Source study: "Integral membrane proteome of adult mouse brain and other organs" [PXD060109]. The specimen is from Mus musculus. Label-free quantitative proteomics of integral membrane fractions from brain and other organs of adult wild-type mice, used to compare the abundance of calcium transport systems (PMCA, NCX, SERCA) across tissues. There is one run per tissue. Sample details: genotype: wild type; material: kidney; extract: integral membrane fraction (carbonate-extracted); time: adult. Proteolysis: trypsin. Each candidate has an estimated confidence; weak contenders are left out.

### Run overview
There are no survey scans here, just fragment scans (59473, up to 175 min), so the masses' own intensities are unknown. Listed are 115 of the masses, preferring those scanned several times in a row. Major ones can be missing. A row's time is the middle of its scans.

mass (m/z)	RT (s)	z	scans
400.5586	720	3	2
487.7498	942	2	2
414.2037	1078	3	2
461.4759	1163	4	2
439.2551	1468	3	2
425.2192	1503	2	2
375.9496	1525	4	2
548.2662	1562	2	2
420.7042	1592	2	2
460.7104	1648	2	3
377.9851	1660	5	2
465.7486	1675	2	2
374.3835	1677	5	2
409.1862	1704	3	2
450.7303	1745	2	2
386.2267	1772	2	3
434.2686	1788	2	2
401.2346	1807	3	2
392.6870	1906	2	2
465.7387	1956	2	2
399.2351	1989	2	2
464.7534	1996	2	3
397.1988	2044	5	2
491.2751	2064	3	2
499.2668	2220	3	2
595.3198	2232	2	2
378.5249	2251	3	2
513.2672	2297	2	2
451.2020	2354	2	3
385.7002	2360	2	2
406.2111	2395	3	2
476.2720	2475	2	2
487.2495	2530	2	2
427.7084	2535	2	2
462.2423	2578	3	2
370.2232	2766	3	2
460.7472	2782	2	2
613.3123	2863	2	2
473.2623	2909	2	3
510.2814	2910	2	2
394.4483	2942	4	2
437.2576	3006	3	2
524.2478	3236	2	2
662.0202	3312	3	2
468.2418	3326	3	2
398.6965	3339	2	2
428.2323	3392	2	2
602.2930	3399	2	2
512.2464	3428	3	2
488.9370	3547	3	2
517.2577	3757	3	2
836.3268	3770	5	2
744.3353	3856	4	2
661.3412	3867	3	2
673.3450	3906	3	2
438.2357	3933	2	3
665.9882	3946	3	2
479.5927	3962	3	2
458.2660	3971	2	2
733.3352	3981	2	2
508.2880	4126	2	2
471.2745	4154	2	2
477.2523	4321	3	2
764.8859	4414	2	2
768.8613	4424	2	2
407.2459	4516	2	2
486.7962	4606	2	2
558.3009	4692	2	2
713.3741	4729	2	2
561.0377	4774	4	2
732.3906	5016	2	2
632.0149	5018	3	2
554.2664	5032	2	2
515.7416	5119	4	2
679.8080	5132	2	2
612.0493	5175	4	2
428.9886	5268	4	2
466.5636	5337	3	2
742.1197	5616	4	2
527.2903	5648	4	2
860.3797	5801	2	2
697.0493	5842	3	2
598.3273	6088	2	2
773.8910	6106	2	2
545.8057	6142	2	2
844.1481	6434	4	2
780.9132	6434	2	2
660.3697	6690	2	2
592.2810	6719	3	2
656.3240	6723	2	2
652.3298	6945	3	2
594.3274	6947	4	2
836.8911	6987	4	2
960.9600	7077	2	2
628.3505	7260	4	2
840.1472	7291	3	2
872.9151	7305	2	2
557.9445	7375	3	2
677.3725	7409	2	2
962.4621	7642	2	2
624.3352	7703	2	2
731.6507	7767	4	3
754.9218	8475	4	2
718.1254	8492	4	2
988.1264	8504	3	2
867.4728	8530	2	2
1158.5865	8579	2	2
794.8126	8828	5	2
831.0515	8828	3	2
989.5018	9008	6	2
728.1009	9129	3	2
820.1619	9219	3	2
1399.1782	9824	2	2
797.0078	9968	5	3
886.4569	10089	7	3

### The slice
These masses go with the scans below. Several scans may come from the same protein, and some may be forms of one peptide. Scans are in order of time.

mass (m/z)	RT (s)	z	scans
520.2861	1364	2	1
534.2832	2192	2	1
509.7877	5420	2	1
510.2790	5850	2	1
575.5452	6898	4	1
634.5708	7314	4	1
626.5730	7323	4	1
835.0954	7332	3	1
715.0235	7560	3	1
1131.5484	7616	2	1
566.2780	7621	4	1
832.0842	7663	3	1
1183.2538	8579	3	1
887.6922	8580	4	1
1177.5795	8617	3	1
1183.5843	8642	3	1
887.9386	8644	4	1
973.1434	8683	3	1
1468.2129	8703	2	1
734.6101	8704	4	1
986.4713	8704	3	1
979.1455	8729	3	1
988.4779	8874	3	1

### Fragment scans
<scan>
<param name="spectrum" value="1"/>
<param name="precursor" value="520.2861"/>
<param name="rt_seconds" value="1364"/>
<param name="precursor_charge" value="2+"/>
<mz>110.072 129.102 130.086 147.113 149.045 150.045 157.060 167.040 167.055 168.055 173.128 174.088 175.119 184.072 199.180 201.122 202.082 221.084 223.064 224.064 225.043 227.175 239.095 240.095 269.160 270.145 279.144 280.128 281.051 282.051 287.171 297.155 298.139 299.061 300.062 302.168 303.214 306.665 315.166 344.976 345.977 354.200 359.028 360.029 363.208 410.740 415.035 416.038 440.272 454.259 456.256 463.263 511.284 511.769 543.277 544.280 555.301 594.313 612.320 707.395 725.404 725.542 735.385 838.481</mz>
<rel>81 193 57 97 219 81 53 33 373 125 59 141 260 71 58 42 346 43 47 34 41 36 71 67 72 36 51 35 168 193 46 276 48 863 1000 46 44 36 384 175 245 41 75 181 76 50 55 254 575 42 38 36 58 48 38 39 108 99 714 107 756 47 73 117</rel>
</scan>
Hits:
  NSIIGDHKR (confidence 99%)
Source protein: Meprin A subunit beta (Mep1b, Q61847)
Peak assignments:
* 725.40 = y6+
* 612.32 = y5+
* 440.27 = y3+
* 315.17 = b3+
* 202.08 = b2+
* 297.16 = b3-H2O+
* 175.12 = y1+
* 174.09 = a2+
* 838.48 = y7+
* 555.30 = y4+
* 707.40 = y6-H2O+
* 594.31 = y5-H2O+
* 110.07 = immonium H
* 363.21 = y6++
* 184.07 = b2-H2O+
* 173.13 = internal-SI-CO
* 199.18 = internal-II-CO
* 511.28 = prec-H2O++
* 410.74 = y7-H2O++
* 511.77 = prec-NH3++
* 298.14 = b3-NH3+
* 287.17 = a3+
* 303.21 = y2+
* 201.12 = internal-SI
* 454.26 = y8-H2O++
* 354.20 = y6-H2O++
* 306.67 = y5++
* 227.18 = internal-II
* 463.26 = y8++

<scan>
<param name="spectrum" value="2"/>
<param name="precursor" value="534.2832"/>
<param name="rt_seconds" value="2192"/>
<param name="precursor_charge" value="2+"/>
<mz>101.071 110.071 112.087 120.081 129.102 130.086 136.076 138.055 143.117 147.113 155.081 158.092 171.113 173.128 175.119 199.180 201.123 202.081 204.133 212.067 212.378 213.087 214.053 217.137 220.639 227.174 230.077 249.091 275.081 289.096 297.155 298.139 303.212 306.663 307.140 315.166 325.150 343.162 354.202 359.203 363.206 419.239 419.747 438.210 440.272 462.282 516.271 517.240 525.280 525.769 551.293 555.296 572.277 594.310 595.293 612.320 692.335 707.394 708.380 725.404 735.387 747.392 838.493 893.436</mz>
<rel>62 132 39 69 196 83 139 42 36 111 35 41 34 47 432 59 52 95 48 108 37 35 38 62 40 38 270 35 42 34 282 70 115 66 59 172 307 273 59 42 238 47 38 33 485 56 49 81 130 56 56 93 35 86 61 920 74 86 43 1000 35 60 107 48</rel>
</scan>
Compared with scan 1, the neutral mass is about 27.99 Da heavier. Shared peaks include that scan's y2+, y3+, y4+, y5+, y5++, y6+, y6++ and y7+. Shifted by that mass: that scan's b2+ to 230.08, b3+ to 343.16.
Hits:
  [+27.9949]-NSIIGDHKR (confidence 90%)
Source protein: Meprin A subunit beta (Mep1b, Q61847)
Peak assignments:
* 725.40 = y6+
* 612.32 = y5+
* 440.27 = y3+
* 175.12 = y1+
* 325.15 = b3-H2O+
* 343.16 = b3+
* 230.08 = b2+
* 363.21 = y6++
* 315.17 = a3+
* 110.07 = immonium H
* 525.28 = prec-H2O++
* 303.21 = y2+
* 212.07 = b2-H2O+
* 838.49 = y7+
* 202.08 = a2+
* 555.30 = y4+
* 594.31 = y5-H2O+
* 707.39 = y6-H2O+
* 306.66 = y5++
* 595.29 = y5-NH3+
* 199.18 = internal-II-CO
* 354.20 = y6-H2O++
* 525.77 = prec-NH3++
* 201.12 = internal-SI
* 893.44 = b8+
* 173.13 = internal-SI-CO
* 708.38 = y6-NH3+
* 158.09 = y1-NH3+
* 112.09 = immonium R-NH3
* 419.75 = y7++
* 227.17 = internal-II
* 143.12 = internal-IG-CO
* 171.11 = internal-IG
* 438.21 = internal-GDHK

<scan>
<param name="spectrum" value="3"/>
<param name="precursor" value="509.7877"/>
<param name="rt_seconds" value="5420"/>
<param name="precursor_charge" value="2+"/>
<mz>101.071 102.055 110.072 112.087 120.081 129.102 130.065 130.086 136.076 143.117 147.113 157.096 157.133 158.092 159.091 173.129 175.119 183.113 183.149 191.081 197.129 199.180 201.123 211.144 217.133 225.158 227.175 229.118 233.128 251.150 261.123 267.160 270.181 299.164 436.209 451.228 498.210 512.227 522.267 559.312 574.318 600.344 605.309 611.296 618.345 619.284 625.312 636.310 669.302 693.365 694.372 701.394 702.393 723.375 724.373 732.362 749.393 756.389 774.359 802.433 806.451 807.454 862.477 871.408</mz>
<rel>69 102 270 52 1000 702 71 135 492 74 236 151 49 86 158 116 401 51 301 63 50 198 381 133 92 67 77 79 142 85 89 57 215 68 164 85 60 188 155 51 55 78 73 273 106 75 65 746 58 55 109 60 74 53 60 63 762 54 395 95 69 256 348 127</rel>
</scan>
Hits:
  GVILNAFER (confidence 99%)
Source protein: Meprin A subunit beta (Mep1b, Q61847)
Peak assignments:
* 120.08 = immonium F
* 749.39 = y6+
* 636.31 = y5+
* 129.10 = a2+
* 175.12 = y1+
* 862.48 = y7+
* 270.18 = b3+
* 199.18 = internal-IL-CO
* 522.27 = y4+
* 157.10 = b2+
* 102.06 = immonium E
* 158.09 = y1-NH3+
* 451.23 = y3+
* 227.18 = internal-IL
* 619.28 = y5-NH3+
* 732.36 = y6-NH3+
* 112.09 = immonium R-NH3

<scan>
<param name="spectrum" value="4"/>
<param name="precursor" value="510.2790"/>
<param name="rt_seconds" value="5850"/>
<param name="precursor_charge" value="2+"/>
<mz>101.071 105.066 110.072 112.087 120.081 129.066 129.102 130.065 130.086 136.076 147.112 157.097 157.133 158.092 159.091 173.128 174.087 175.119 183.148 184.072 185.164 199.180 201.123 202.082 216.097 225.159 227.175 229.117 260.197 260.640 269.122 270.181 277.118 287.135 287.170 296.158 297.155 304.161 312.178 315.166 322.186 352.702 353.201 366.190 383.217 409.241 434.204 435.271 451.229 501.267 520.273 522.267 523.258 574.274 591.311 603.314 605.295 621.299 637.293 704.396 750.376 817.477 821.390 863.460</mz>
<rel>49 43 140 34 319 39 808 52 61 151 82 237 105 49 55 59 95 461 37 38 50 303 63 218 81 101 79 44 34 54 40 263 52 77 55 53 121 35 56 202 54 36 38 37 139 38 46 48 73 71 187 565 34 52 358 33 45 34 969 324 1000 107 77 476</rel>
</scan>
Against scan 3, the neutral mass is about 0.98 Da heavier. The peaks in common include scan 3's b2+, b3+, y1+, y3+ and y4+. Moved by the same mass: that scan's y5+ to 637.29, y6+ to 750.38, y7+ to 863.46.
Hits:
  GVILN[+0.9840]AFER (confidence 99%)
Source protein: Meprin A subunit beta (Mep1b, Q61847)
Peak assignments:
* 750.38 = y6+
* 637.29 = y5+
* 129.10 = a2+
* 522.27 = y4+
* 863.46 = y7+
* 175.12 = y1+
* 120.08 = immonium F
* 199.18 = internal-IL-CO
* 270.18 = b3+
* 157.10 = b2+
* 227.18 = internal-IL
* 287.14 = y2-NH3+
* 451.23 = y3+
* 201.12 = internal-LN[+0.9840]-CO
* 277.12 = internal-FE
* 158.09 = y1-NH3+
* 434.20 = y3-NH3+
* 229.12 = internal-LN[+0.9840]
* 304.16 = y2+
* 112.09 = immonium R-NH3

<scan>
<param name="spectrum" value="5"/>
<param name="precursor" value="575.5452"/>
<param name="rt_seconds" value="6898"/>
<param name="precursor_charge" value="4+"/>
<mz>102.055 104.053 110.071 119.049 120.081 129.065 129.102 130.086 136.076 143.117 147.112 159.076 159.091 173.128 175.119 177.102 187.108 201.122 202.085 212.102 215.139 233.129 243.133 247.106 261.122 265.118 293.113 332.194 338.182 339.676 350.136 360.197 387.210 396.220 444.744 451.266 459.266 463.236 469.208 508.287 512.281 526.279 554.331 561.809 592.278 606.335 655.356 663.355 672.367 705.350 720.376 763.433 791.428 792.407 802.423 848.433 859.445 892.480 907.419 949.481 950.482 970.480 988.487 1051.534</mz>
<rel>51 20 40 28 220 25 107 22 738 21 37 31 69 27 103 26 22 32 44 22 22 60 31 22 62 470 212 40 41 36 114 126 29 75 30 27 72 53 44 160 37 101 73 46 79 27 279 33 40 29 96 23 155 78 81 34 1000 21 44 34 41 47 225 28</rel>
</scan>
Hits:
  RWPHTIPYVLEDSLEMNAK (confidence 99%)
Source protein: Meprin A subunit beta (Mep1b, Q61847)
Peak assignments:
* 136.08 = immonium Y
* 791.43 = b6+
* 129.10 = y1-H2O+
* 526.28 = b8++
* 592.28 = y5+
* 792.41 = y7+
* 396.22 = b6++
* 159.09 = immonium W
* 463.24 = y4+
* 102.06 = immonium E
* 970.48 = y17-NH3++
* 907.42 = y8+
* 110.07 = immonium H
* 332.19 = y3+
* 147.11 = y1+
* 339.68 = b5++
* 201.12 = y2-NH3+
* 444.74 = b7++
* 705.35 = y6+
* 387.21 = b6-H2O++
* 1051.53 = b8+
* 763.43 = a6+
* 130.09 = y1-NH3+
* 104.05 = immonium M
Looks chimeric with: YEGFFGLYR (2+, m/z 576.28): y1+ 175.12, b2+ 293.11, y2+ 338.18, b3+ 350.14, y3+ 451.27, y4+ 508.29, y5+ 655.36, y6+ 802.42, y7+ 859.45, y8+ 988.49

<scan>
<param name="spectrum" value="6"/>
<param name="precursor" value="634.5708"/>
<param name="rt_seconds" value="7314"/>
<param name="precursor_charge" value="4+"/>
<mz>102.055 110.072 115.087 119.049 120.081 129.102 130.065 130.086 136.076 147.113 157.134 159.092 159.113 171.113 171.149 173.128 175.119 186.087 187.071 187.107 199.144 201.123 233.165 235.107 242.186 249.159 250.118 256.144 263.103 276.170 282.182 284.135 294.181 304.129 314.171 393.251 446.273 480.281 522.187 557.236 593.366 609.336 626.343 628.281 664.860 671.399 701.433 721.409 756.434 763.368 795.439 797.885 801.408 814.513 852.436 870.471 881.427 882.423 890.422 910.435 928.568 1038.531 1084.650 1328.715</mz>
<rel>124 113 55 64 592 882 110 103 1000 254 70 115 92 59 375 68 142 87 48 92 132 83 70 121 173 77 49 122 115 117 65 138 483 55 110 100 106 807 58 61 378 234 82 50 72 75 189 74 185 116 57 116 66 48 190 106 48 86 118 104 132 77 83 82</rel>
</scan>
Hits: not identified

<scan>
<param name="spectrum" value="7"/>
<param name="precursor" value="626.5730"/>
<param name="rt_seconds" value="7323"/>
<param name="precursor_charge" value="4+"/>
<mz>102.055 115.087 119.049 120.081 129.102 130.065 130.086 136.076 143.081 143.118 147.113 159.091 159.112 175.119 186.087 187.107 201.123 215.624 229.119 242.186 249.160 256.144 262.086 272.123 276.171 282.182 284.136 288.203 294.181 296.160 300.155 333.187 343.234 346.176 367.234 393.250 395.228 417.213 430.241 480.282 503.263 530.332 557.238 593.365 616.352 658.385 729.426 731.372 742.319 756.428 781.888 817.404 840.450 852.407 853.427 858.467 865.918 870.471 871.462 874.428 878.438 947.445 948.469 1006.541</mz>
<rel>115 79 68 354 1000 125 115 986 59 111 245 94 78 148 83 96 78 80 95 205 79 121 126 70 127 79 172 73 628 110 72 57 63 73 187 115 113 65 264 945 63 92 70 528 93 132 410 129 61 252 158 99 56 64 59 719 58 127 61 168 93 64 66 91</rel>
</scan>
Hits:
  LKTC[+57.0215]IDFKPWSGEANYISVFK (confidence 99%)
Source protein: Meprin A subunit beta (Mep1b, Q61847)
Peak assignments:
* 129.10 = y1-H2O+
* 136.08 = immonium Y
* 480.28 = y4+
* 294.18 = y2+
* 593.37 = y5+
* 120.08 = immonium F
* 756.43 = y6+
* 147.11 = y1+
* 242.19 = b2+
* 874.43 = b15++
* 781.89 = b13++
* 731.37 = b6+
* 276.17 = y2-H2O+
* 870.47 = y7+
* 262.09 = internal-TC[+57.0215]
* 130.09 = y1-NH3+
* 102.06 = immonium E
* 393.25 = y3+
* 817.40 = b14++
* 187.11 = internal-SV
* 229.12 = internal-ID
* 159.09 = immonium W
* 616.35 = b5+
* 878.44 = b7+
* 1006.54 = b8+
* 186.09 = internal-AN
* 201.12 = internal-IS
* 159.11 = internal-SV-CO
* 557.24 = internal-PWSGE
* 947.45 = b16-NH3++
* 503.26 = b4+
* 343.23 = b3+
* 865.92 = b15-NH3++

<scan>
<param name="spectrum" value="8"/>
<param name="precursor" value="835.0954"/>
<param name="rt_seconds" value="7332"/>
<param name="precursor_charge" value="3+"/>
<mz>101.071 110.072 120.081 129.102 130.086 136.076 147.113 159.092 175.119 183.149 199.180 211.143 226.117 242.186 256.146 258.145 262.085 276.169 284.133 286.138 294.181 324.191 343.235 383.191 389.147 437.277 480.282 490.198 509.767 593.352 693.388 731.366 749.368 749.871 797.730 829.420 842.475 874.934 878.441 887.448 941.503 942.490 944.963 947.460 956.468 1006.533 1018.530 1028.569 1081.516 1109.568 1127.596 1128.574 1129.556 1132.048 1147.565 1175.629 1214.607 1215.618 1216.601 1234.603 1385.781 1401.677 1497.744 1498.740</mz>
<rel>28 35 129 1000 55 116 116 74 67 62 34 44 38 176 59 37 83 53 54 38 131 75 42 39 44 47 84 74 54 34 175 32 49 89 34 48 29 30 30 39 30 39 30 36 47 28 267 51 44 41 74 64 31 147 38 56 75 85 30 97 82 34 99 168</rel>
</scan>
Same neutral mass as scan 7, in a different charge state and at about the same time. The peaks in common include that scan's b2+, b3+, b6+, b7+, b8+, y1+, y2+ and y4+.
Hits:
  LKTC[+57.0215]IDFKPWSGEANYISVFK (confidence 99%)
Source protein: Meprin A subunit beta (Mep1b, Q61847)
Peak assignments:
* 129.10 = y1-H2O+
* 242.19 = b2+
* 1498.74 = y13+ isotope
* 294.18 = y2+
* 120.08 = immonium F
* 147.11 = y1+
* 136.08 = immonium Y
* 1497.74 = y13+
* 1215.62 = y11+ isotope
* 480.28 = y4+
* 1214.61 = y11+
* 159.09 = immonium W
* 490.20 = internal-TC[+57.0215]ID
* 130.09 = y1-NH3+
* 276.17 = y2-H2O+
* 749.37 = y13++
* 829.42 = prec-NH3+++
* 389.15 = internal-C[+57.0215]ID
* 343.24 = b3+
* 1109.57 = y10-H2O+
* 947.46 = b16-NH3++
* 731.37 = b6+
* 941.50 = y8+
* 878.44 = b7+
* 1006.53 = b8+

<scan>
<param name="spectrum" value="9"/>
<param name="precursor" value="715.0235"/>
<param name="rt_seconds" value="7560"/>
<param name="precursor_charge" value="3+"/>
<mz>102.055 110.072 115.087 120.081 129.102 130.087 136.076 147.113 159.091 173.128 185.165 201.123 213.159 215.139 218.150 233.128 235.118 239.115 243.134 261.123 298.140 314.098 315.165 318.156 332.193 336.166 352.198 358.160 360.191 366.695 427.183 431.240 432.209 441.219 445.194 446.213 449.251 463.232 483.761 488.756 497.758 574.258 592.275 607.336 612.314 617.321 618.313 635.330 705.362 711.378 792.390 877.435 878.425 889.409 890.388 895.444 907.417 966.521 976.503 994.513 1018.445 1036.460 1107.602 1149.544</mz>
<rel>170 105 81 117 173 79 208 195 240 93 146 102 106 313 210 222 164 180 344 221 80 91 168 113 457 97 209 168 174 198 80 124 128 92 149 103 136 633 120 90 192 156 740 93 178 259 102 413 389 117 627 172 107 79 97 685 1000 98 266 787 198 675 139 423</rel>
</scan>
Relative to scan 5, the neutral mass is about 156.10 Da lighter. The peaks in common include that scan's y1+, y3+, y4+, y5+, y6+, y7+ and y8+. Moved by the same mass, divided by the ion's charge: that scan's b6+ to 635.33 (b5+ here), b7++ to 366.70 (b6++ here), b8+ to 895.44 (b7+ here).
Hits:
  WPHTIPYVLEDSLEMNAK (confidence 99%)
Source protein: Meprin A subunit beta (Mep1b, Q61847)
Peak assignments:
* 907.42 = y8+
* 994.51 = b8+
* 592.28 = y5+
* 895.44 = b7+
* 1036.46 = y9+
* 463.23 = y4+
* 792.39 = y7+
* 332.19 = y3+
* 1149.54 = y10+
* 635.33 = b5+
* 705.36 = y6+
* 243.13 = internal-LE
* 215.14 = internal-TI
* 976.50 = b8-H2O+
* 617.32 = b5-H2O+
* 159.09 = immonium W
* 233.13 = internal-PY-CO
* 261.12 = internal-PY
* 218.15 = y2+
* 352.20 = internal-HTI
* 136.08 = immonium Y
* 1018.45 = y9-H2O+
* 366.70 = b6++
* 147.11 = y1+
* 497.76 = b8++
* 239.12 = internal-HT
* 360.19 = internal-PYV
* 129.10 = y1-H2O+
* 877.44 = b7-H2O+
* 102.06 = immonium E
* 315.17 = y3-NH3+
* 358.16 = internal-LED
* 235.12 = internal-PH
* 445.19 = internal-LEDS
* 185.17 = internal-VL-CO
* 1107.60 = b9+
* 449.25 = internal-PHTI
* 318.16 = internal-PHT-H2O
* 213.16 = internal-VL
* 110.07 = immonium H
* 201.12 = y2-NH3+
* 966.52 = a8+
* 890.39 = y8-NH3+
* 336.17 = internal-PHT
* 607.34 = a5+
* 488.76 = b8-H2O++
* 889.41 = y8-H2O+
* 130.09 = y1-NH3+

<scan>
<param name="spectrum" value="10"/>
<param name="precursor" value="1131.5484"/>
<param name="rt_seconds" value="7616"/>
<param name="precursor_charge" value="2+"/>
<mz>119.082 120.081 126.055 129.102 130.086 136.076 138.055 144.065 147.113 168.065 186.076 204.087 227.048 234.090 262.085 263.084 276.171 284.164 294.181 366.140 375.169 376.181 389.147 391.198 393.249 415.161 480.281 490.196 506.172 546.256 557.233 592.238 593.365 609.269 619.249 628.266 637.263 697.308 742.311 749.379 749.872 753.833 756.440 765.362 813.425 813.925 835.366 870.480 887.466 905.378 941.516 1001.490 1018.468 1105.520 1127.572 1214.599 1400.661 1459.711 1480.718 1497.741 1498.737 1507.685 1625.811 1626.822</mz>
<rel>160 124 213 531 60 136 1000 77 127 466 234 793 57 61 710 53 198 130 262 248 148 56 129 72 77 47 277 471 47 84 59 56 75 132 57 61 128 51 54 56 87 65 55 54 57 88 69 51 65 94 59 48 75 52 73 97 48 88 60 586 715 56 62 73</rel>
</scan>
Relative to scan 7, this peptide measures about 241.18 Da lighter. Shared peaks include scan 7's y1+, y2+, y3+, y4+, y5+, y6+ and y7+. Shifted by that mass: scan 7's b4+ to 262.09 (b2+ here), b5+ to 375.17 (b3+ here), b6+ to 490.20 (b4+ here), b7+ to 637.26 (b5+ here), b8+ to 765.36 (b6+ here).
Hits:
  TC[+57.0215]IDFKPWSGEANYISVFK (confidence 99%)
Source protein: Meprin A subunit beta (Mep1b, Q61847)
Peak assignments:
* 1498.74 = y13+ isotope
* 262.09 = b2+
* 1497.74 = y13+
* 129.10 = y1-H2O+
* 490.20 = b4+
* 480.28 = y4+
* 294.18 = y2+
* 276.17 = y2-H2O+
* 375.17 = b3+
* 136.08 = immonium Y
* 609.27 = a5+
* 389.15 = internal-C[+57.0215]ID
* 637.26 = b5+
* 147.11 = y1+
* 120.08 = immonium F
* 1214.60 = y11+
* 813.93 = y14++ isotope
* 393.25 = y3+
* 593.37 = y5+
* 1127.57 = y10+
* 1626.82 = y14+ isotope
* 391.20 = internal-DFK
* 835.37 = b14++
* 753.83 = b13++
* 1625.81 = y14+
* 234.09 = a2+
* 1480.72 = y13-NH3+
* 130.09 = y1-NH3+
* 557.23 = internal-PWSGE
* 941.52 = y8+
* 619.25 = b5-H2O+
* 813.43 = y14++
* 749.38 = y13++
* 756.44 = y6+
* 765.36 = b6+
* 870.48 = y7+
* 1400.66 = y12+

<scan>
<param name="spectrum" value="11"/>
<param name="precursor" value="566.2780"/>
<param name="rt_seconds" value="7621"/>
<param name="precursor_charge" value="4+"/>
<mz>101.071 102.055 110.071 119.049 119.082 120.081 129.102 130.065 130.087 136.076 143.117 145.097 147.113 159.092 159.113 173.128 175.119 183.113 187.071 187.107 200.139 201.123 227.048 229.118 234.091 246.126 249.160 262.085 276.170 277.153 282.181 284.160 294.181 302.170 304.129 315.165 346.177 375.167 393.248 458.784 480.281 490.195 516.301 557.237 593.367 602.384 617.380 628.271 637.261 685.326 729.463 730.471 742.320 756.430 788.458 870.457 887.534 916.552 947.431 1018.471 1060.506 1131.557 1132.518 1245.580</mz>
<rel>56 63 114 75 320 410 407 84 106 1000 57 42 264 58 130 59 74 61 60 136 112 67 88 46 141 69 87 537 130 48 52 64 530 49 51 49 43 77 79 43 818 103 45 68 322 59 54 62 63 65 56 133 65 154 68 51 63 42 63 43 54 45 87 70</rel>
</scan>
Same neutral mass as scan 10, at another charge and at about the same time. Recurring here: that scan's b4+, b5+, y1+, y2+, y3+, y4+, y5+ and y6+.
Hits:
  TC[+57.0215]IDFKPWSGEANYISVFK (confidence 99%)
Source protein: Meprin A subunit beta (Mep1b, Q61847)
Peak assignments:
* 136.08 = immonium Y
* 480.28 = y4+
* 262.09 = b2+
* 294.18 = y2+
* 120.08 = immonium F
* 129.10 = y1-H2O+
* 593.37 = y5+
* 147.11 = y1+
* 756.43 = y6+
* 234.09 = a2+
* 187.11 = internal-SV
* 276.17 = y2-H2O+
* 159.11 = internal-SV-CO
* 130.09 = y1-NH3+
* 490.20 = b4+
* 393.25 = y3+
* 375.17 = b3+
* 557.24 = internal-PWSGE
* 201.12 = internal-IS
* 102.06 = immonium E
* 637.26 = b5+
* 628.27 = internal-PWSGEA
* 183.11 = internal-IS-H2O
* 187.07 = internal-GE
* 173.13 = internal-IS-CO
* 159.09 = immonium W
* 870.46 = y7+
* 277.15 = y2-NH3+
* 229.12 = internal-ID

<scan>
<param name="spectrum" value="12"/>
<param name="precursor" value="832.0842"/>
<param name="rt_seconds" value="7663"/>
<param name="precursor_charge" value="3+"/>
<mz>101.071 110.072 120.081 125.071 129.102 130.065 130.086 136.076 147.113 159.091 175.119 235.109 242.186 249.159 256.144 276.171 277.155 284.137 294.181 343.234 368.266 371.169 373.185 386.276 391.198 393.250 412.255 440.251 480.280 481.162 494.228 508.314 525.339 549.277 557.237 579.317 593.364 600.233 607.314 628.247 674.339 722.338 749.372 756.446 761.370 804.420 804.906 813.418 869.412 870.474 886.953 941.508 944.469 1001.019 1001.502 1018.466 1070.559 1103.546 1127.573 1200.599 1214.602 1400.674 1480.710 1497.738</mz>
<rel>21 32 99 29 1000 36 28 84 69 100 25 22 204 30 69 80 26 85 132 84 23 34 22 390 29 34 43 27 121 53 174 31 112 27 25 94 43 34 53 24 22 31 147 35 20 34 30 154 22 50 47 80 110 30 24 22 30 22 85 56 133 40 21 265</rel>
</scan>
Relative to scan 7, the neutral mass is about 9.03 Da lighter. Shared peaks include that scan's b2+, b3+, y1+, y2+, y3+, y4+, y5+ and y7+. Shifted by that mass: that scan's b4+ to 494.23, b5+ to 607.31, b6+ to 722.34, b7+ to 869.41.
Hits:
  LKTC[+47.9847]IDFKPWSGEANYISVFK (confidence 90%)
Source protein: Meprin A subunit beta (Mep1b, Q61847)
Peak assignments:
* 129.10 = y1-H2O+
* 1497.74 = y13+
* 242.19 = b2+
* 494.23 = b4+
* 813.42 = y14++
* 749.37 = y13++
* 1214.60 = y11+
* 294.18 = y2+
* 480.28 = y4+
* 944.47 = y16++
* 159.09 = immonium W
* 120.08 = immonium F
* 579.32 = a5+
* 284.14 = internal-PW
* 1127.57 = y10+
* 343.23 = b3+
* 136.08 = immonium Y
* 941.51 = y8+
* 276.17 = y2-H2O+
* 256.14 = internal-PW-CO
* 147.11 = y1+
* 481.16 = internal-TC[+47.9847]ID
* 607.31 = b5+
* 870.47 = y7+
* 886.95 = y15++
* 593.36 = y5+
* 1400.67 = y12+
* 804.42 = y14-H2O++
* 371.17 = internal-PWS
* 393.25 = y3+
* 722.34 = b6+
* 1001.02 = y17++
* 804.91 = y14-NH3++
* 1070.56 = y9+
* 391.20 = internal-DFK
* 130.09 = y1-NH3+
* 277.16 = y2-NH3+
* 557.24 = internal-PWSGE
* 869.41 = b7+
* 1480.71 = y13-NH3+

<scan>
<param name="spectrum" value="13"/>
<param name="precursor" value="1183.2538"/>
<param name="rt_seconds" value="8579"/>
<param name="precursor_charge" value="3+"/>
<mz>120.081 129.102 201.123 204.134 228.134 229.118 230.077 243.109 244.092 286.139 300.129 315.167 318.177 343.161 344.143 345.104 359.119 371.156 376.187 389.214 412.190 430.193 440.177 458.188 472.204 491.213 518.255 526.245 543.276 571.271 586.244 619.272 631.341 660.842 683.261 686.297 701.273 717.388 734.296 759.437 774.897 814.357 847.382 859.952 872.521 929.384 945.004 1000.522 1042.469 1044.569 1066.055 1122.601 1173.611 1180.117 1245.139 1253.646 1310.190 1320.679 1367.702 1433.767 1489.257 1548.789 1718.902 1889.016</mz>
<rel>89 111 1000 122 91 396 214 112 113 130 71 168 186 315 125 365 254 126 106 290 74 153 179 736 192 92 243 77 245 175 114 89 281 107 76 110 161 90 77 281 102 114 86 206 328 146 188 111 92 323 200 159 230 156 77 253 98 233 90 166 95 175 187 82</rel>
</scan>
Hits:
  DIDGGIDQDIFDINQGLGLDLFEGDIKLEANGK (confidence 99%)
Source protein: Meprin A subunit beta (Mep1b, Q61847)
Peak assignments:
* 201.12 = a2+
* 458.19 = b5+
* 229.12 = b2+
* 872.52 = y8+
* 1044.57 = y10+
* 343.16 = internal-DIN
* 389.21 = y4+
* 631.34 = y6+
* 759.44 = y7+
* 359.12 = internal-DQD
* 1253.65 = y23++
* 543.28 = a6+
* 518.26 = y5+
* 1320.68 = y12+
* 1173.61 = y11+
* 230.08 = internal-DGG
* 859.95 = y16++
* 1066.06 = y20++
* 472.20 = internal-IDQD
* 945.00 = y18++
* 1718.90 = y16+
* 318.18 = y3+
* 440.18 = b5-H2O+
* 571.27 = b6+
* 1548.79 = y14+
* 1433.77 = y13+
* 1122.60 = y21++
* 1180.12 = y22++
* 430.19 = a5+
* 929.38 = b9+
* 286.14 = internal-IDG
* 344.14 = b3+
* 204.13 = y2+
* 814.36 = b8+
* 244.09 = internal-DQ
* 243.11 = internal-NQ
* 129.10 = y1-H2O+
* 1000.52 = y19-NH3++
* 686.30 = b7+
* 660.84 = y12++
* 376.19 = internal-DIF
* 774.90 = y14++
* 1310.19 = y24++
* 491.21 = internal-DIFD
* 1042.47 = b10+
* 228.13 = internal-IN
* 1367.70 = y25++
* 717.39 = y13++
* 120.08 = immonium F
* 1889.02 = y18+
* 1245.14 = y23-NH3++
* 300.13 = internal-NQG

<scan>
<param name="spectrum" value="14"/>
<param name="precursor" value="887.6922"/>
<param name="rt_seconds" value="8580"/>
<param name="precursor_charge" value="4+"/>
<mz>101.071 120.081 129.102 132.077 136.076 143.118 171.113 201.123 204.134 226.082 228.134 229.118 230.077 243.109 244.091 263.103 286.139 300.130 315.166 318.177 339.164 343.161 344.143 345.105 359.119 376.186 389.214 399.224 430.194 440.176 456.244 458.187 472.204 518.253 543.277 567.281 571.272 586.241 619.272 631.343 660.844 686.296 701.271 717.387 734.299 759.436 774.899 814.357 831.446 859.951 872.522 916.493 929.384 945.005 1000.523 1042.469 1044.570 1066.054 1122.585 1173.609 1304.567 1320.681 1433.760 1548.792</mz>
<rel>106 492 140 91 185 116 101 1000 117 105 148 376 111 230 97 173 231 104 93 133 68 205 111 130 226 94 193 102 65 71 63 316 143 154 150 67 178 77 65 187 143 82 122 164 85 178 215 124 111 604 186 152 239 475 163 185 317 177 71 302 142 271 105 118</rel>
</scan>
Same neutral mass as scan 13, at another charge and at about the same time. Recurring here: scan 13's y12++, y13+, y13++, y14+, y14++, y16++, y18++ and y20++.
Hits:
  DIDGGIDQDIFDINQGLGLDLFEGDIKLEANGK (confidence 99%)
Source protein: Meprin A subunit beta (Mep1b, Q61847)
Peak assignments:
* 201.12 = a2+
* 859.95 = y16++
* 120.08 = immonium F
* 945.01 = y18++
* 229.12 = b2+
* 1044.57 = y10+
* 458.19 = b5+
* 1173.61 = y11+
* 1320.68 = y12+
* 929.38 = b9+
* 286.14 = internal-IDG
* 243.11 = internal-NQ
* 359.12 = internal-DQD
* 774.90 = y14++
* 343.16 = internal-DIN
* 389.21 = y4+
* 631.34 = y6+
* 872.52 = y8+
* 1042.47 = b10+
* 759.44 = y7+
* 571.27 = b6+
* 1066.05 = y20++
* 263.10 = internal-FD
* 717.39 = y13++
* 1000.52 = y19-NH3++
* 518.25 = y5+
* 916.49 = y17++
* 543.28 = a6+
* 228.13 = internal-IN
* 660.84 = y12++
* 472.20 = internal-IDQD
* 1304.57 = b12+
* 129.10 = y1-H2O+
* 318.18 = y3+
* 814.36 = b8+
* 1548.79 = y14+
* 204.13 = y2+
* 143.12 = internal-GI-CO
* 230.08 = internal-DGG
* 831.45 = y15++
* 344.14 = b3+
* 101.07 = immonium Q
* 1433.76 = y13+
* 300.13 = internal-NQG
* 399.22 = internal-LGLD
* 171.11 = internal-GI
* 244.09 = internal-DQ
* 376.19 = internal-DIF
* 686.30 = b7+
* 440.18 = b5-H2O+
* 430.19 = a5+

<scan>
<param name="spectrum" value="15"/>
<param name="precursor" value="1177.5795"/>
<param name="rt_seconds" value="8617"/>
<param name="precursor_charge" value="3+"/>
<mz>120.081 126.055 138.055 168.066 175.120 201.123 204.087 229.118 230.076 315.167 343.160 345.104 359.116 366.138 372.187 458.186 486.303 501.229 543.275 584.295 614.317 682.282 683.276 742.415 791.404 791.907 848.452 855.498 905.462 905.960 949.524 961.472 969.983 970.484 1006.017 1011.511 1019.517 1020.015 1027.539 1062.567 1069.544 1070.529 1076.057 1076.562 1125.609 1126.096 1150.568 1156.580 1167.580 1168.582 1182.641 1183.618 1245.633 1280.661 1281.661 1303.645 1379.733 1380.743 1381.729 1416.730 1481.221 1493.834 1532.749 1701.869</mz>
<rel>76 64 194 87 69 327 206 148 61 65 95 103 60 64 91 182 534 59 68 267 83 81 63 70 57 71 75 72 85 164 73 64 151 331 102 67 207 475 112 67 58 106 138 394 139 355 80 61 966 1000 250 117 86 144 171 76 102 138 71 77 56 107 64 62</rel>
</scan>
Hits:
  DIDGGIDQDIFDINQGLGLDLFEGDIKLEAN[-17.0265]GK (confidence 40%)
  something else (confidence 60%)
Source protein: Meprin A subunit beta (Mep1b, Q61847), if the peptide is right
Peak assignments:
* 201.12 = a2+
* 458.19 = b5+
* 229.12 = b2+
* 1027.54 = y10+
* 372.19 = y4+
* 614.32 = y6+
* 1416.73 = y13+
* 1303.65 = y12+
* 120.08 = immonium F
* 855.50 = y8+
* 742.42 = y7+
* 1701.87 = y16+
* 1156.58 = y11+
* 501.23 = y5+

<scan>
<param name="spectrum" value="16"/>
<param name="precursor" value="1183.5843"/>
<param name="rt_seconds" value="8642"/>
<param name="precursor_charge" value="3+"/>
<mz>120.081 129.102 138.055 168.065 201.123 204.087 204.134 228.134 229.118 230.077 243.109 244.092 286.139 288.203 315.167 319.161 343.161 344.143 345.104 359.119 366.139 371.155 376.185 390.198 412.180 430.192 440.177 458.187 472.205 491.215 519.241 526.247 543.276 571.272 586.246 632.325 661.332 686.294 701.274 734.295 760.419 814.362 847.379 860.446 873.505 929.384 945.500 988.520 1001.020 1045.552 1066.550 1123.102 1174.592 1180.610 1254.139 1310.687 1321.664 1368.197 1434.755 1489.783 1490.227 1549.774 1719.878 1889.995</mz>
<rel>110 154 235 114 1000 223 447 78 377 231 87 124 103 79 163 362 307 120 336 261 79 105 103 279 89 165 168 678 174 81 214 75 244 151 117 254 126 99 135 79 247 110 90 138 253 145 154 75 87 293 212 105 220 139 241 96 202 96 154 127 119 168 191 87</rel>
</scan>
Against scan 14, this peptide measures about 0.99 Da heavier. Shared peaks include scan 14's b2+, b3+, b5+, b6+, b7+, b8+, b9+ and y2+. Shifted by that mass: scan 14's y3+ to 319.16, y4+ to 390.20, y5+ to 519.24, y6+ to 632.33, y7+ to 760.42.
Hits:
  DIDGGIDQDIFDINQGLGLDLFEGDIKLEAN[+0.9840]GK (confidence 99%)
Source protein: Meprin A subunit beta (Mep1b, Q61847)
Peak assignments:
* 201.12 = a2+
* 458.19 = b5+
* 204.13 = y2+
* 229.12 = b2+
* 319.16 = y3+
* 343.16 = internal-DIN
* 1045.55 = y10+
* 390.20 = y4+
* 359.12 = internal-DQD
* 632.33 = y6+
* 873.51 = y8+
* 760.42 = y7+
* 543.28 = a6+
* 1254.14 = y23++
* 230.08 = internal-DGG
* 1174.59 = y11+
* 519.24 = y5+
* 1066.55 = y20++
* 1321.66 = y12+
* 1719.88 = y16+
* 472.21 = internal-IDQD
* 440.18 = b5-H2O+
* 1549.77 = y14+
* 430.19 = a5+
* 945.50 = y18++
* 129.10 = y1-H2O+
* 1434.76 = y13+
* 571.27 = b6+
* 929.38 = b9+
* 1180.61 = y22++
* 860.45 = y16++
* 661.33 = y12++
* 244.09 = internal-DQ
* 344.14 = b3+
* 120.08 = immonium F
* 814.36 = b8+
* 1123.10 = y21++
* 286.14 = internal-IDG
* 376.19 = internal-DIF
* 686.29 = b7+
* 1310.69 = y24++
* 1368.20 = y25++
* 1890.00 = y18+
* 1001.02 = y19-NH3++
* 243.11 = internal-NQ
* 491.22 = internal-DIFD
* 228.13 = internal-IN
* 988.52 = y9+

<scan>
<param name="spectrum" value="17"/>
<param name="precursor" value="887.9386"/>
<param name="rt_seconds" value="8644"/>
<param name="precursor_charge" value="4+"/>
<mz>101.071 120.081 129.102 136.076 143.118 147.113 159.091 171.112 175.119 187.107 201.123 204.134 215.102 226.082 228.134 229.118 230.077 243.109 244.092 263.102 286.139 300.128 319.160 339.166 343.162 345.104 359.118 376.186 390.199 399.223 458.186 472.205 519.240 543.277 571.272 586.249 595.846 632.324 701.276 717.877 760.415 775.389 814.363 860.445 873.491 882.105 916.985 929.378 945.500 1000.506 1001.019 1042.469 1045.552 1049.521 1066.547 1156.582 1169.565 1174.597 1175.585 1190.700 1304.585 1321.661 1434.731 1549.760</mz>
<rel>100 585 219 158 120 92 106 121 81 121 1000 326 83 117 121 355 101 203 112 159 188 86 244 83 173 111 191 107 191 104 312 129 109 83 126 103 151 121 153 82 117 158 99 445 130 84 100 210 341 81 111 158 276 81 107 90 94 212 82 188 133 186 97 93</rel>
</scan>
Same neutral mass as scan 16, at another charge and at about the same time. Recurring here: that scan's y10+, y11+, y12+, y13+, y14+, y16++, y18++ and y20++.
Hits:
  DIDGGIDQDIFDINQGLGLDLFEGDIKLEAN[+0.9840]GK (confidence 98%)
Source protein: Meprin A subunit beta (Mep1b, Q61847)
Peak assignments:
* 201.12 = a2+
* 120.08 = immonium F
* 860.45 = y16++
* 229.12 = b2+
* 945.50 = y18++
* 204.13 = y2+
* 458.19 = b5+
* 1045.55 = y10+
* 319.16 = y3+
* 129.10 = y1-H2O+
* 1174.60 = y11+
* 929.38 = b9+
* 243.11 = internal-NQ
* 390.20 = y4+
* 359.12 = internal-DQD
* 286.14 = internal-IDG
* 1321.66 = y12+
* 343.16 = internal-DIN
* 263.10 = internal-FD
* 775.39 = y14++
* 1042.47 = b10+
* 873.49 = y8+
* 472.21 = internal-IDQD
* 571.27 = b6+
* 171.11 = internal-GI
* 187.11 = y2-NH3+
* 632.32 = y6+
* 228.13 = internal-IN
* 143.12 = internal-GI-CO
* 760.42 = y7+
* 244.09 = internal-DQ
* 1001.02 = y19-NH3++
* 519.24 = y5+
* 1066.55 = y20++
* 376.19 = internal-DIF
* 399.22 = internal-LGLD
* 230.08 = internal-DGG
* 101.07 = immonium Q
* 916.99 = y17++
* 814.36 = b8+
* 1434.73 = y13+
* 1549.76 = y14+
* 147.11 = y1+
* 1156.58 = y11-H2O+
* 300.13 = internal-NQG
* 543.28 = a6+
* 717.88 = y13++
* 1000.51 = y19-H2O++

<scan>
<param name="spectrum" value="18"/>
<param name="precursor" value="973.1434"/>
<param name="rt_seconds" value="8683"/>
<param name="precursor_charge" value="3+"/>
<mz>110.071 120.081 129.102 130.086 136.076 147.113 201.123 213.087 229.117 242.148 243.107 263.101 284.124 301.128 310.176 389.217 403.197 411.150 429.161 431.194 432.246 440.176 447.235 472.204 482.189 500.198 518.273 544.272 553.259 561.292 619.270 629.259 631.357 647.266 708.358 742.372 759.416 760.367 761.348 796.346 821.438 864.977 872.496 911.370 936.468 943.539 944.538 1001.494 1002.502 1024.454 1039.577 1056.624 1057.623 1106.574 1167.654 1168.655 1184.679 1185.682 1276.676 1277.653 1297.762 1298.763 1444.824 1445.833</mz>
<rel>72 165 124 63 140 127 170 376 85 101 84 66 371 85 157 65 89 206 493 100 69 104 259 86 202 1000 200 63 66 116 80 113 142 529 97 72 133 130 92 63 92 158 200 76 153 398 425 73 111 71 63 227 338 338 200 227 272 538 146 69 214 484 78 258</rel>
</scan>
Hits:
  DID[-18.0106]GGIDQDIFDINQGLGLDLFEGDIK (confidence 55%)
  DIDGGID[-18.0106]QDIFDINQGLGLDLFEGDIK (confidence 15%)
  DIDGGIDQD[-18.0106]IFDINQGLGLDLFEGDIK (confidence 5%)
  D[-18.0106]IDGGIDQDIFDINQGLGLDLFEGDIK (confidence 5%)
  something else (confidence 20%)
Source protein: Meprin A subunit beta (Mep1b, Q61847)
Peak assignments, taking the likeliest candidate:
* 1106.57 = y10+
* 201.12 = a2+
* 120.08 = immonium F
* 936.47 = y8+
* 1276.68 = y12+
* 147.11 = y1+
* 129.10 = y1-H2O+
* 561.29 = y5+
* 440.18 = b5+
* 708.36 = y6+
* 821.44 = y7+
* 229.12 = b2+
* 911.37 = b9+
* 1024.45 = b10+
* 432.25 = y4+
* 553.26 = b6+
* 796.35 = b8+
* 130.09 = y1-NH3+

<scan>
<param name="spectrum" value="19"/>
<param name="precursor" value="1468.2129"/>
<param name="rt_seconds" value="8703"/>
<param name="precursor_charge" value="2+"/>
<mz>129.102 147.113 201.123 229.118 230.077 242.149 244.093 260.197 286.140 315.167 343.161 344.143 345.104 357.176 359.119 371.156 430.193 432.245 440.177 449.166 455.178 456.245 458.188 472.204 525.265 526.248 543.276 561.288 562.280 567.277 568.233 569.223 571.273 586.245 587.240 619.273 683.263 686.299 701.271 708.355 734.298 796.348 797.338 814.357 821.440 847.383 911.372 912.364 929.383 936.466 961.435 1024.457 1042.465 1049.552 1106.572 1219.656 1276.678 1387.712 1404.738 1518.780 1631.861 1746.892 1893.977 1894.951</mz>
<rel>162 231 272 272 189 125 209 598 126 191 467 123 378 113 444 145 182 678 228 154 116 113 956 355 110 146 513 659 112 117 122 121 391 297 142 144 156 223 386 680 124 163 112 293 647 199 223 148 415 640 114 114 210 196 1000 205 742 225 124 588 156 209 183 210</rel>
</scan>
Compared with scan 13, this peptide measures about 612.33 Da lighter. The peaks in common include that scan's b2+, b3+, b5+, b6+, b7+, b8+, b9+ and b10+. Shifted by that mass: scan 13's y7+ to 147.11 (y1+ here), y8+ to 260.20 (y2+ here), y10+ to 432.25 (y4+ here), y11+ to 561.29 (y5+ here), y12+ to 708.36 (y6+ here).
Hits:
  DIDGGIDQDIFDINQGLGLDLFEGDIK (confidence 99%)
Source protein: Meprin A subunit beta (Mep1b, Q61847)
Peak assignments:
* 1106.57 = y10+
* 458.19 = b5+
* 1276.68 = y12+
* 708.36 = y6+
* 432.25 = y4+
* 561.29 = y5+
* 821.44 = y7+
* 936.47 = y8+
* 260.20 = y2+
* 1518.78 = y14+
* 543.28 = y5-H2O+
* 343.16 = internal-DIN
* 359.12 = internal-DQD
* 929.38 = b9+
* 571.27 = b6+
* 472.20 = internal-IDQD
* 814.36 = b8+
* 201.12 = a2+
* 229.12 = b2+
* 147.11 = y1+
* 440.18 = b5-H2O+
* 1387.71 = y13-NH3+
* 686.30 = b7+
* 911.37 = b9-H2O+
* 1042.47 = b10+
* 1746.89 = y16+
* 244.09 = internal-DQ
* 1219.66 = y11+
* 1049.55 = y9+
* 230.08 = internal-DGG
* 430.19 = a5+
* 796.35 = b8-H2O+
* 129.10 = y1-H2O+
* 1631.86 = y15+
* 449.17 = internal-FEGD
* 912.36 = b9-NH3+
* 286.14 = internal-IDG
* 1404.74 = y13+
* 344.14 = b3+
* 1024.46 = b10-H2O+
* 357.18 = internal-IDQ
* 797.34 = b8-NH3+

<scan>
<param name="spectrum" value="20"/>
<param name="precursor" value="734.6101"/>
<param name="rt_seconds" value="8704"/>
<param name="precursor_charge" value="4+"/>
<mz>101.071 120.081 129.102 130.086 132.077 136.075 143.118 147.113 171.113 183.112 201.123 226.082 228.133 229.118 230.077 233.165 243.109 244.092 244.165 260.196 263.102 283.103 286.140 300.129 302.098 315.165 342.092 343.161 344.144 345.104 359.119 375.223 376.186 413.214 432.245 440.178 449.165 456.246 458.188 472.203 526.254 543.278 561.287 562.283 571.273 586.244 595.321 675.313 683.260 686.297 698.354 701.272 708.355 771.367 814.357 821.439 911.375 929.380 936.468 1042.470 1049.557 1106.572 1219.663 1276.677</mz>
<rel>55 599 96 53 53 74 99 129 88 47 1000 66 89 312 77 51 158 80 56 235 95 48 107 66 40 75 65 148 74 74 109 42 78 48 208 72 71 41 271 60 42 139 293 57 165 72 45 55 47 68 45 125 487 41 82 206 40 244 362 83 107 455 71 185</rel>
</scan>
Same neutral mass as scan 19, in a different charge state and at about the same time. Recurring here: that scan's y5+, y6+, y7+, y8+, y9+, y10+, y11+ and y12+.
Hits:
  DIDGGIDQDIFDINQGLGLDLFEGDIK (confidence 99%)
Source protein: Meprin A subunit beta (Mep1b, Q61847)
Peak assignments:
* 201.12 = a2+
* 120.08 = immonium F
* 708.36 = y6+
* 1106.57 = y10+
* 936.47 = y8+
* 229.12 = b2+
* 561.29 = y5+
* 458.19 = b5+
* 929.38 = b9+
* 260.20 = y2+
* 432.25 = y4+
* 821.44 = y7+
* 1276.68 = y12+
* 571.27 = b6+
* 243.11 = internal-NQ
* 343.16 = internal-DIN
* 543.28 = y5-H2O+
* 147.11 = y1+
* 359.12 = internal-DQD
* 286.14 = internal-IDG
* 1049.56 = y9+
* 143.12 = internal-GI-CO
* 129.10 = y1-H2O+
* 263.10 = internal-FD
* 228.13 = internal-IN
* 171.11 = internal-GI
* 1042.47 = b10+
* 814.36 = b8+
* 244.09 = internal-DQ
* 376.19 = internal-DIF
* 230.08 = internal-DGG
* 344.14 = b3+
* 440.18 = b5-H2O+
* 449.17 = internal-FEGD
* 1219.66 = y11+
* 686.30 = b7+
* 300.13 = internal-NQG
* 472.20 = internal-IDQD
* 101.07 = immonium Q
* 130.09 = y1-NH3+
* 413.21 = internal-INQG
* 375.22 = y3+
* 911.38 = b9-H2O+
* 302.10 = internal-EGD

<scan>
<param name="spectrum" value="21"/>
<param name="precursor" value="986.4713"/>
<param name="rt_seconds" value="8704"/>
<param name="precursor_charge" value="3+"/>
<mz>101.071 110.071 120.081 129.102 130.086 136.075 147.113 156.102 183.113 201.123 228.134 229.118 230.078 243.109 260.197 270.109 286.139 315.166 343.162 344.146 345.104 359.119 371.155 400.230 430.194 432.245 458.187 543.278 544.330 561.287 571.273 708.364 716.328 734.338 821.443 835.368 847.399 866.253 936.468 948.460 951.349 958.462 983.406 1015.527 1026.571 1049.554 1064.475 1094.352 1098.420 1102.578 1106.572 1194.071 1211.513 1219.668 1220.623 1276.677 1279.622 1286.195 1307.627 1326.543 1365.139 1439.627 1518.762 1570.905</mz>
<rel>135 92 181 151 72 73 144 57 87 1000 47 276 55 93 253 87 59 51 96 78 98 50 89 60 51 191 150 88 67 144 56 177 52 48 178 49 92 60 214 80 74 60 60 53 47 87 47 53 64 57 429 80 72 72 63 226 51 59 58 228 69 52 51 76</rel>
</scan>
Hits: none found

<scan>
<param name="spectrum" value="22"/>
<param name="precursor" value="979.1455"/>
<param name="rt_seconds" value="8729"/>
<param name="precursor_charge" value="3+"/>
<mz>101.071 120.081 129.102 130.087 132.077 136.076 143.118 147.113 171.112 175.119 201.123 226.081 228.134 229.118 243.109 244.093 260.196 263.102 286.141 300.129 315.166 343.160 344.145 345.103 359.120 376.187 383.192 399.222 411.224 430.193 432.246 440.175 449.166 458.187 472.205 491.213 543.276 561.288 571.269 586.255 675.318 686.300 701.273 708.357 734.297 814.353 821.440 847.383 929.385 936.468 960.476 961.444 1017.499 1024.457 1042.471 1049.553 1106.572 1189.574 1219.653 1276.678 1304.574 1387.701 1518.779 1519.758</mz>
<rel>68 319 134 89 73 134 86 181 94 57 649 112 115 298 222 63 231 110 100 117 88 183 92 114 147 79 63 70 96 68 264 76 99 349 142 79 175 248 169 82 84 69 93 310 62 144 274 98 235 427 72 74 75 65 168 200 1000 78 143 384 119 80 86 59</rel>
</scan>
Same neutral mass as scan 20, in a different charge state and at about the same time. Shared peaks include that scan's y5+, y6+, y7+, y8+, y9+, y10+, y11+ and y12+.
Hits:
  DIDGGIDQDIFDINQGLGLDLFEGDIK (confidence 99%)
Source protein: Meprin A subunit beta (Mep1b, Q61847)
Peak assignments:
* 1106.57 = y10+
* 201.12 = a2+
* 936.47 = y8+
* 1276.68 = y12+
* 458.19 = b5+
* 120.08 = immonium F
* 708.36 = y6+
* 229.12 = b2+
* 821.44 = y7+
* 432.25 = y4+
* 561.29 = y5+
* 929.39 = b9+
* 260.20 = y2+
* 243.11 = internal-NQ
* 1049.55 = y9+
* 343.16 = internal-DIN
* 147.11 = y1+
* 543.28 = y5-H2O+
* 571.27 = b6+
* 1042.47 = b10+
* 359.12 = internal-DQD
* 814.35 = b8+
* 1219.65 = y11+
* 472.21 = internal-IDQD
* 129.10 = y1-H2O+
* 1304.57 = b12+
* 300.13 = internal-NQG
* 228.13 = internal-IN
* 263.10 = internal-FD
* 286.14 = internal-IDG
* 449.17 = internal-FEGD
* 411.22 = y7++
* 171.11 = internal-GI
* 344.15 = b3+
* 130.09 = y1-NH3+
* 1518.78 = y14+
* 143.12 = internal-GI-CO
* 1387.70 = y13-NH3+
* 491.21 = internal-DIFD
* 376.19 = internal-DIF
* 440.18 = b5-H2O+
* 399.22 = internal-LGLD
* 686.30 = b7+
* 101.07 = immonium Q
* 430.19 = a5+
* 1024.46 = b10-H2O+
* 244.09 = internal-DQ

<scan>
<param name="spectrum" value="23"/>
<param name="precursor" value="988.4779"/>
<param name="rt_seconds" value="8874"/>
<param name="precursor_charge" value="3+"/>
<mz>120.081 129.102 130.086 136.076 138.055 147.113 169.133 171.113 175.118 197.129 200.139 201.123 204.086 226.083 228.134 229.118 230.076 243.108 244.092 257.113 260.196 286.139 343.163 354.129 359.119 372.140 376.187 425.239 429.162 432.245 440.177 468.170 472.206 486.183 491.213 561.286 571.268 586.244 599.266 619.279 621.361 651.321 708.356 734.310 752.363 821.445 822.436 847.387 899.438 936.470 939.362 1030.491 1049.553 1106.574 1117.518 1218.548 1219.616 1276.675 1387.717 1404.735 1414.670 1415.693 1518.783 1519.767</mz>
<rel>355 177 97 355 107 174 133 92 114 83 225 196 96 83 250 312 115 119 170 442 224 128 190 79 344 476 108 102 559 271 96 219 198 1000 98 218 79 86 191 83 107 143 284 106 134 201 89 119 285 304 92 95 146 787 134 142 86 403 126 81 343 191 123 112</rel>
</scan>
Against scan 22, this peptide measures about 28.00 Da heavier. The peaks in common include scan 22's y5+, y6+, y7+, y8+, y9+, y10+, y12+ and y14+. Moved by the same mass: scan 22's b2+ to 257.11, b3+ to 372.14, b5+ to 486.18, b6+ to 599.27.
Hits:
  [+27.9949]-DIDGGIDQDIFDINQGLGLDLFEGDIK (confidence 90%)
Source protein: Meprin A subunit beta (Mep1b, Q61847)
Peak assignments:
* 486.18 = b5+
* 1106.57 = y10+
* 429.16 = b4+
* 372.14 = b3+
* 257.11 = b2+
* 1276.68 = y12+
* 120.08 = immonium F
* 359.12 = internal-DQD
* 229.12 = a2+
* 936.47 = y8+
* 708.36 = y6+
* 432.25 = y4+
* 228.13 = internal-IN
* 200.14 = internal-IN-CO
* 260.20 = y2+
* 468.17 = b5-H2O+
* 561.29 = y5+
* 821.45 = y7+
* 472.21 = internal-IDQD
* 599.27 = b6+
* 343.16 = internal-DIN
* 129.10 = y1-H2O+
* 147.11 = y1+
* 244.09 = internal-DQ
* 1049.55 = y9+
* 286.14 = internal-IDG
* 1387.72 = y13-NH3+
* 1518.78 = y14+
* 243.11 = internal-NQ
* 230.08 = internal-DGG
* 376.19 = internal-DIF
* 491.21 = internal-DIFD
* 130.09 = y1-NH3+
* 171.11 = internal-GI
* 939.36 = b9-H2O+
* 1404.74 = y13+
* 354.13 = b3-H2O+
* 571.27 = a6+

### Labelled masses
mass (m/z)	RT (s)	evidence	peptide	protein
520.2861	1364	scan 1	NSIIGDHKR	Mep1b
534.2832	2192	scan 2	[+27.9949]-NSIIGDHKR	Mep1b
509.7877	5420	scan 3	GVILNAFER	Mep1b
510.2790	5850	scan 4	GVILN[+0.9840]AFER	Mep1b
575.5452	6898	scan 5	RWPHTIPYVLEDSLEMNAK	Mep1b
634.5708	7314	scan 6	no label	-
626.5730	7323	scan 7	LKTC[+57.0215]IDFKPWSGEANYISVFK	Mep1b
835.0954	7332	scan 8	LKTC[+57.0215]IDFKPWSGEANYISVFK	Mep1b
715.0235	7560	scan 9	WPHTIPYVLEDSLEMNAK	Mep1b
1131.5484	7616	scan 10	TC[+57.0215]IDFKPWSGEANYISVFK	Mep1b
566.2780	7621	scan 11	TC[+57.0215]IDFKPWSGEANYISVFK	Mep1b
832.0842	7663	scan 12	LKTC[+47.9847]IDFKPWSGEANYISVFK	Mep1b
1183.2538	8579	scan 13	DIDGGIDQDIFDINQGLGLDLFEGDIKLEANGK	Mep1b
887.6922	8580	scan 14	DIDGGIDQDIFDINQGLGLDLFEGDIKLEANGK	Mep1b
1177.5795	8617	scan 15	DIDGGIDQDIFDINQGLGLDLFEGDIKLEAN[-17.0265]GK (only a guess)	Mep1b, if the peptide is right
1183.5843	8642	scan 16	DIDGGIDQDIFDINQGLGLDLFEGDIKLEAN[+0.9840]GK	Mep1b
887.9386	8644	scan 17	DIDGGIDQDIFDINQGLGLDLFEGDIKLEAN[+0.9840]GK	Mep1b
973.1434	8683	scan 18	DID[-18.0106]GGIDQDIFDINQGLGLDLFEGDIK (site uncertain)	Mep1b
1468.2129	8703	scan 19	DIDGGIDQDIFDINQGLGLDLFEGDIK	Mep1b
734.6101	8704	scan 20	DIDGGIDQDIFDINQGLGLDLFEGDIK	Mep1b
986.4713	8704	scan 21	no label	-
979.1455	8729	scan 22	DIDGGIDQDIFDINQGLGLDLFEGDIK	Mep1b
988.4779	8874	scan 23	[+27.9949]-DIDGGIDQDIFDINQGLGLDLFEGDIK	Mep1b

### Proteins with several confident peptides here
- Scans 1, 2, 3, 4, 5, 7, 8, 9, 10, 11, 12, 13, 14, 16, 17, 18, 19, 20, 22 and 23: 8 peptides of Meprin A subunit beta (Mep1b, Q61847). These scans cover residues 30-98 and 101-121 of its 704 residues. Scan 15 may belong here too.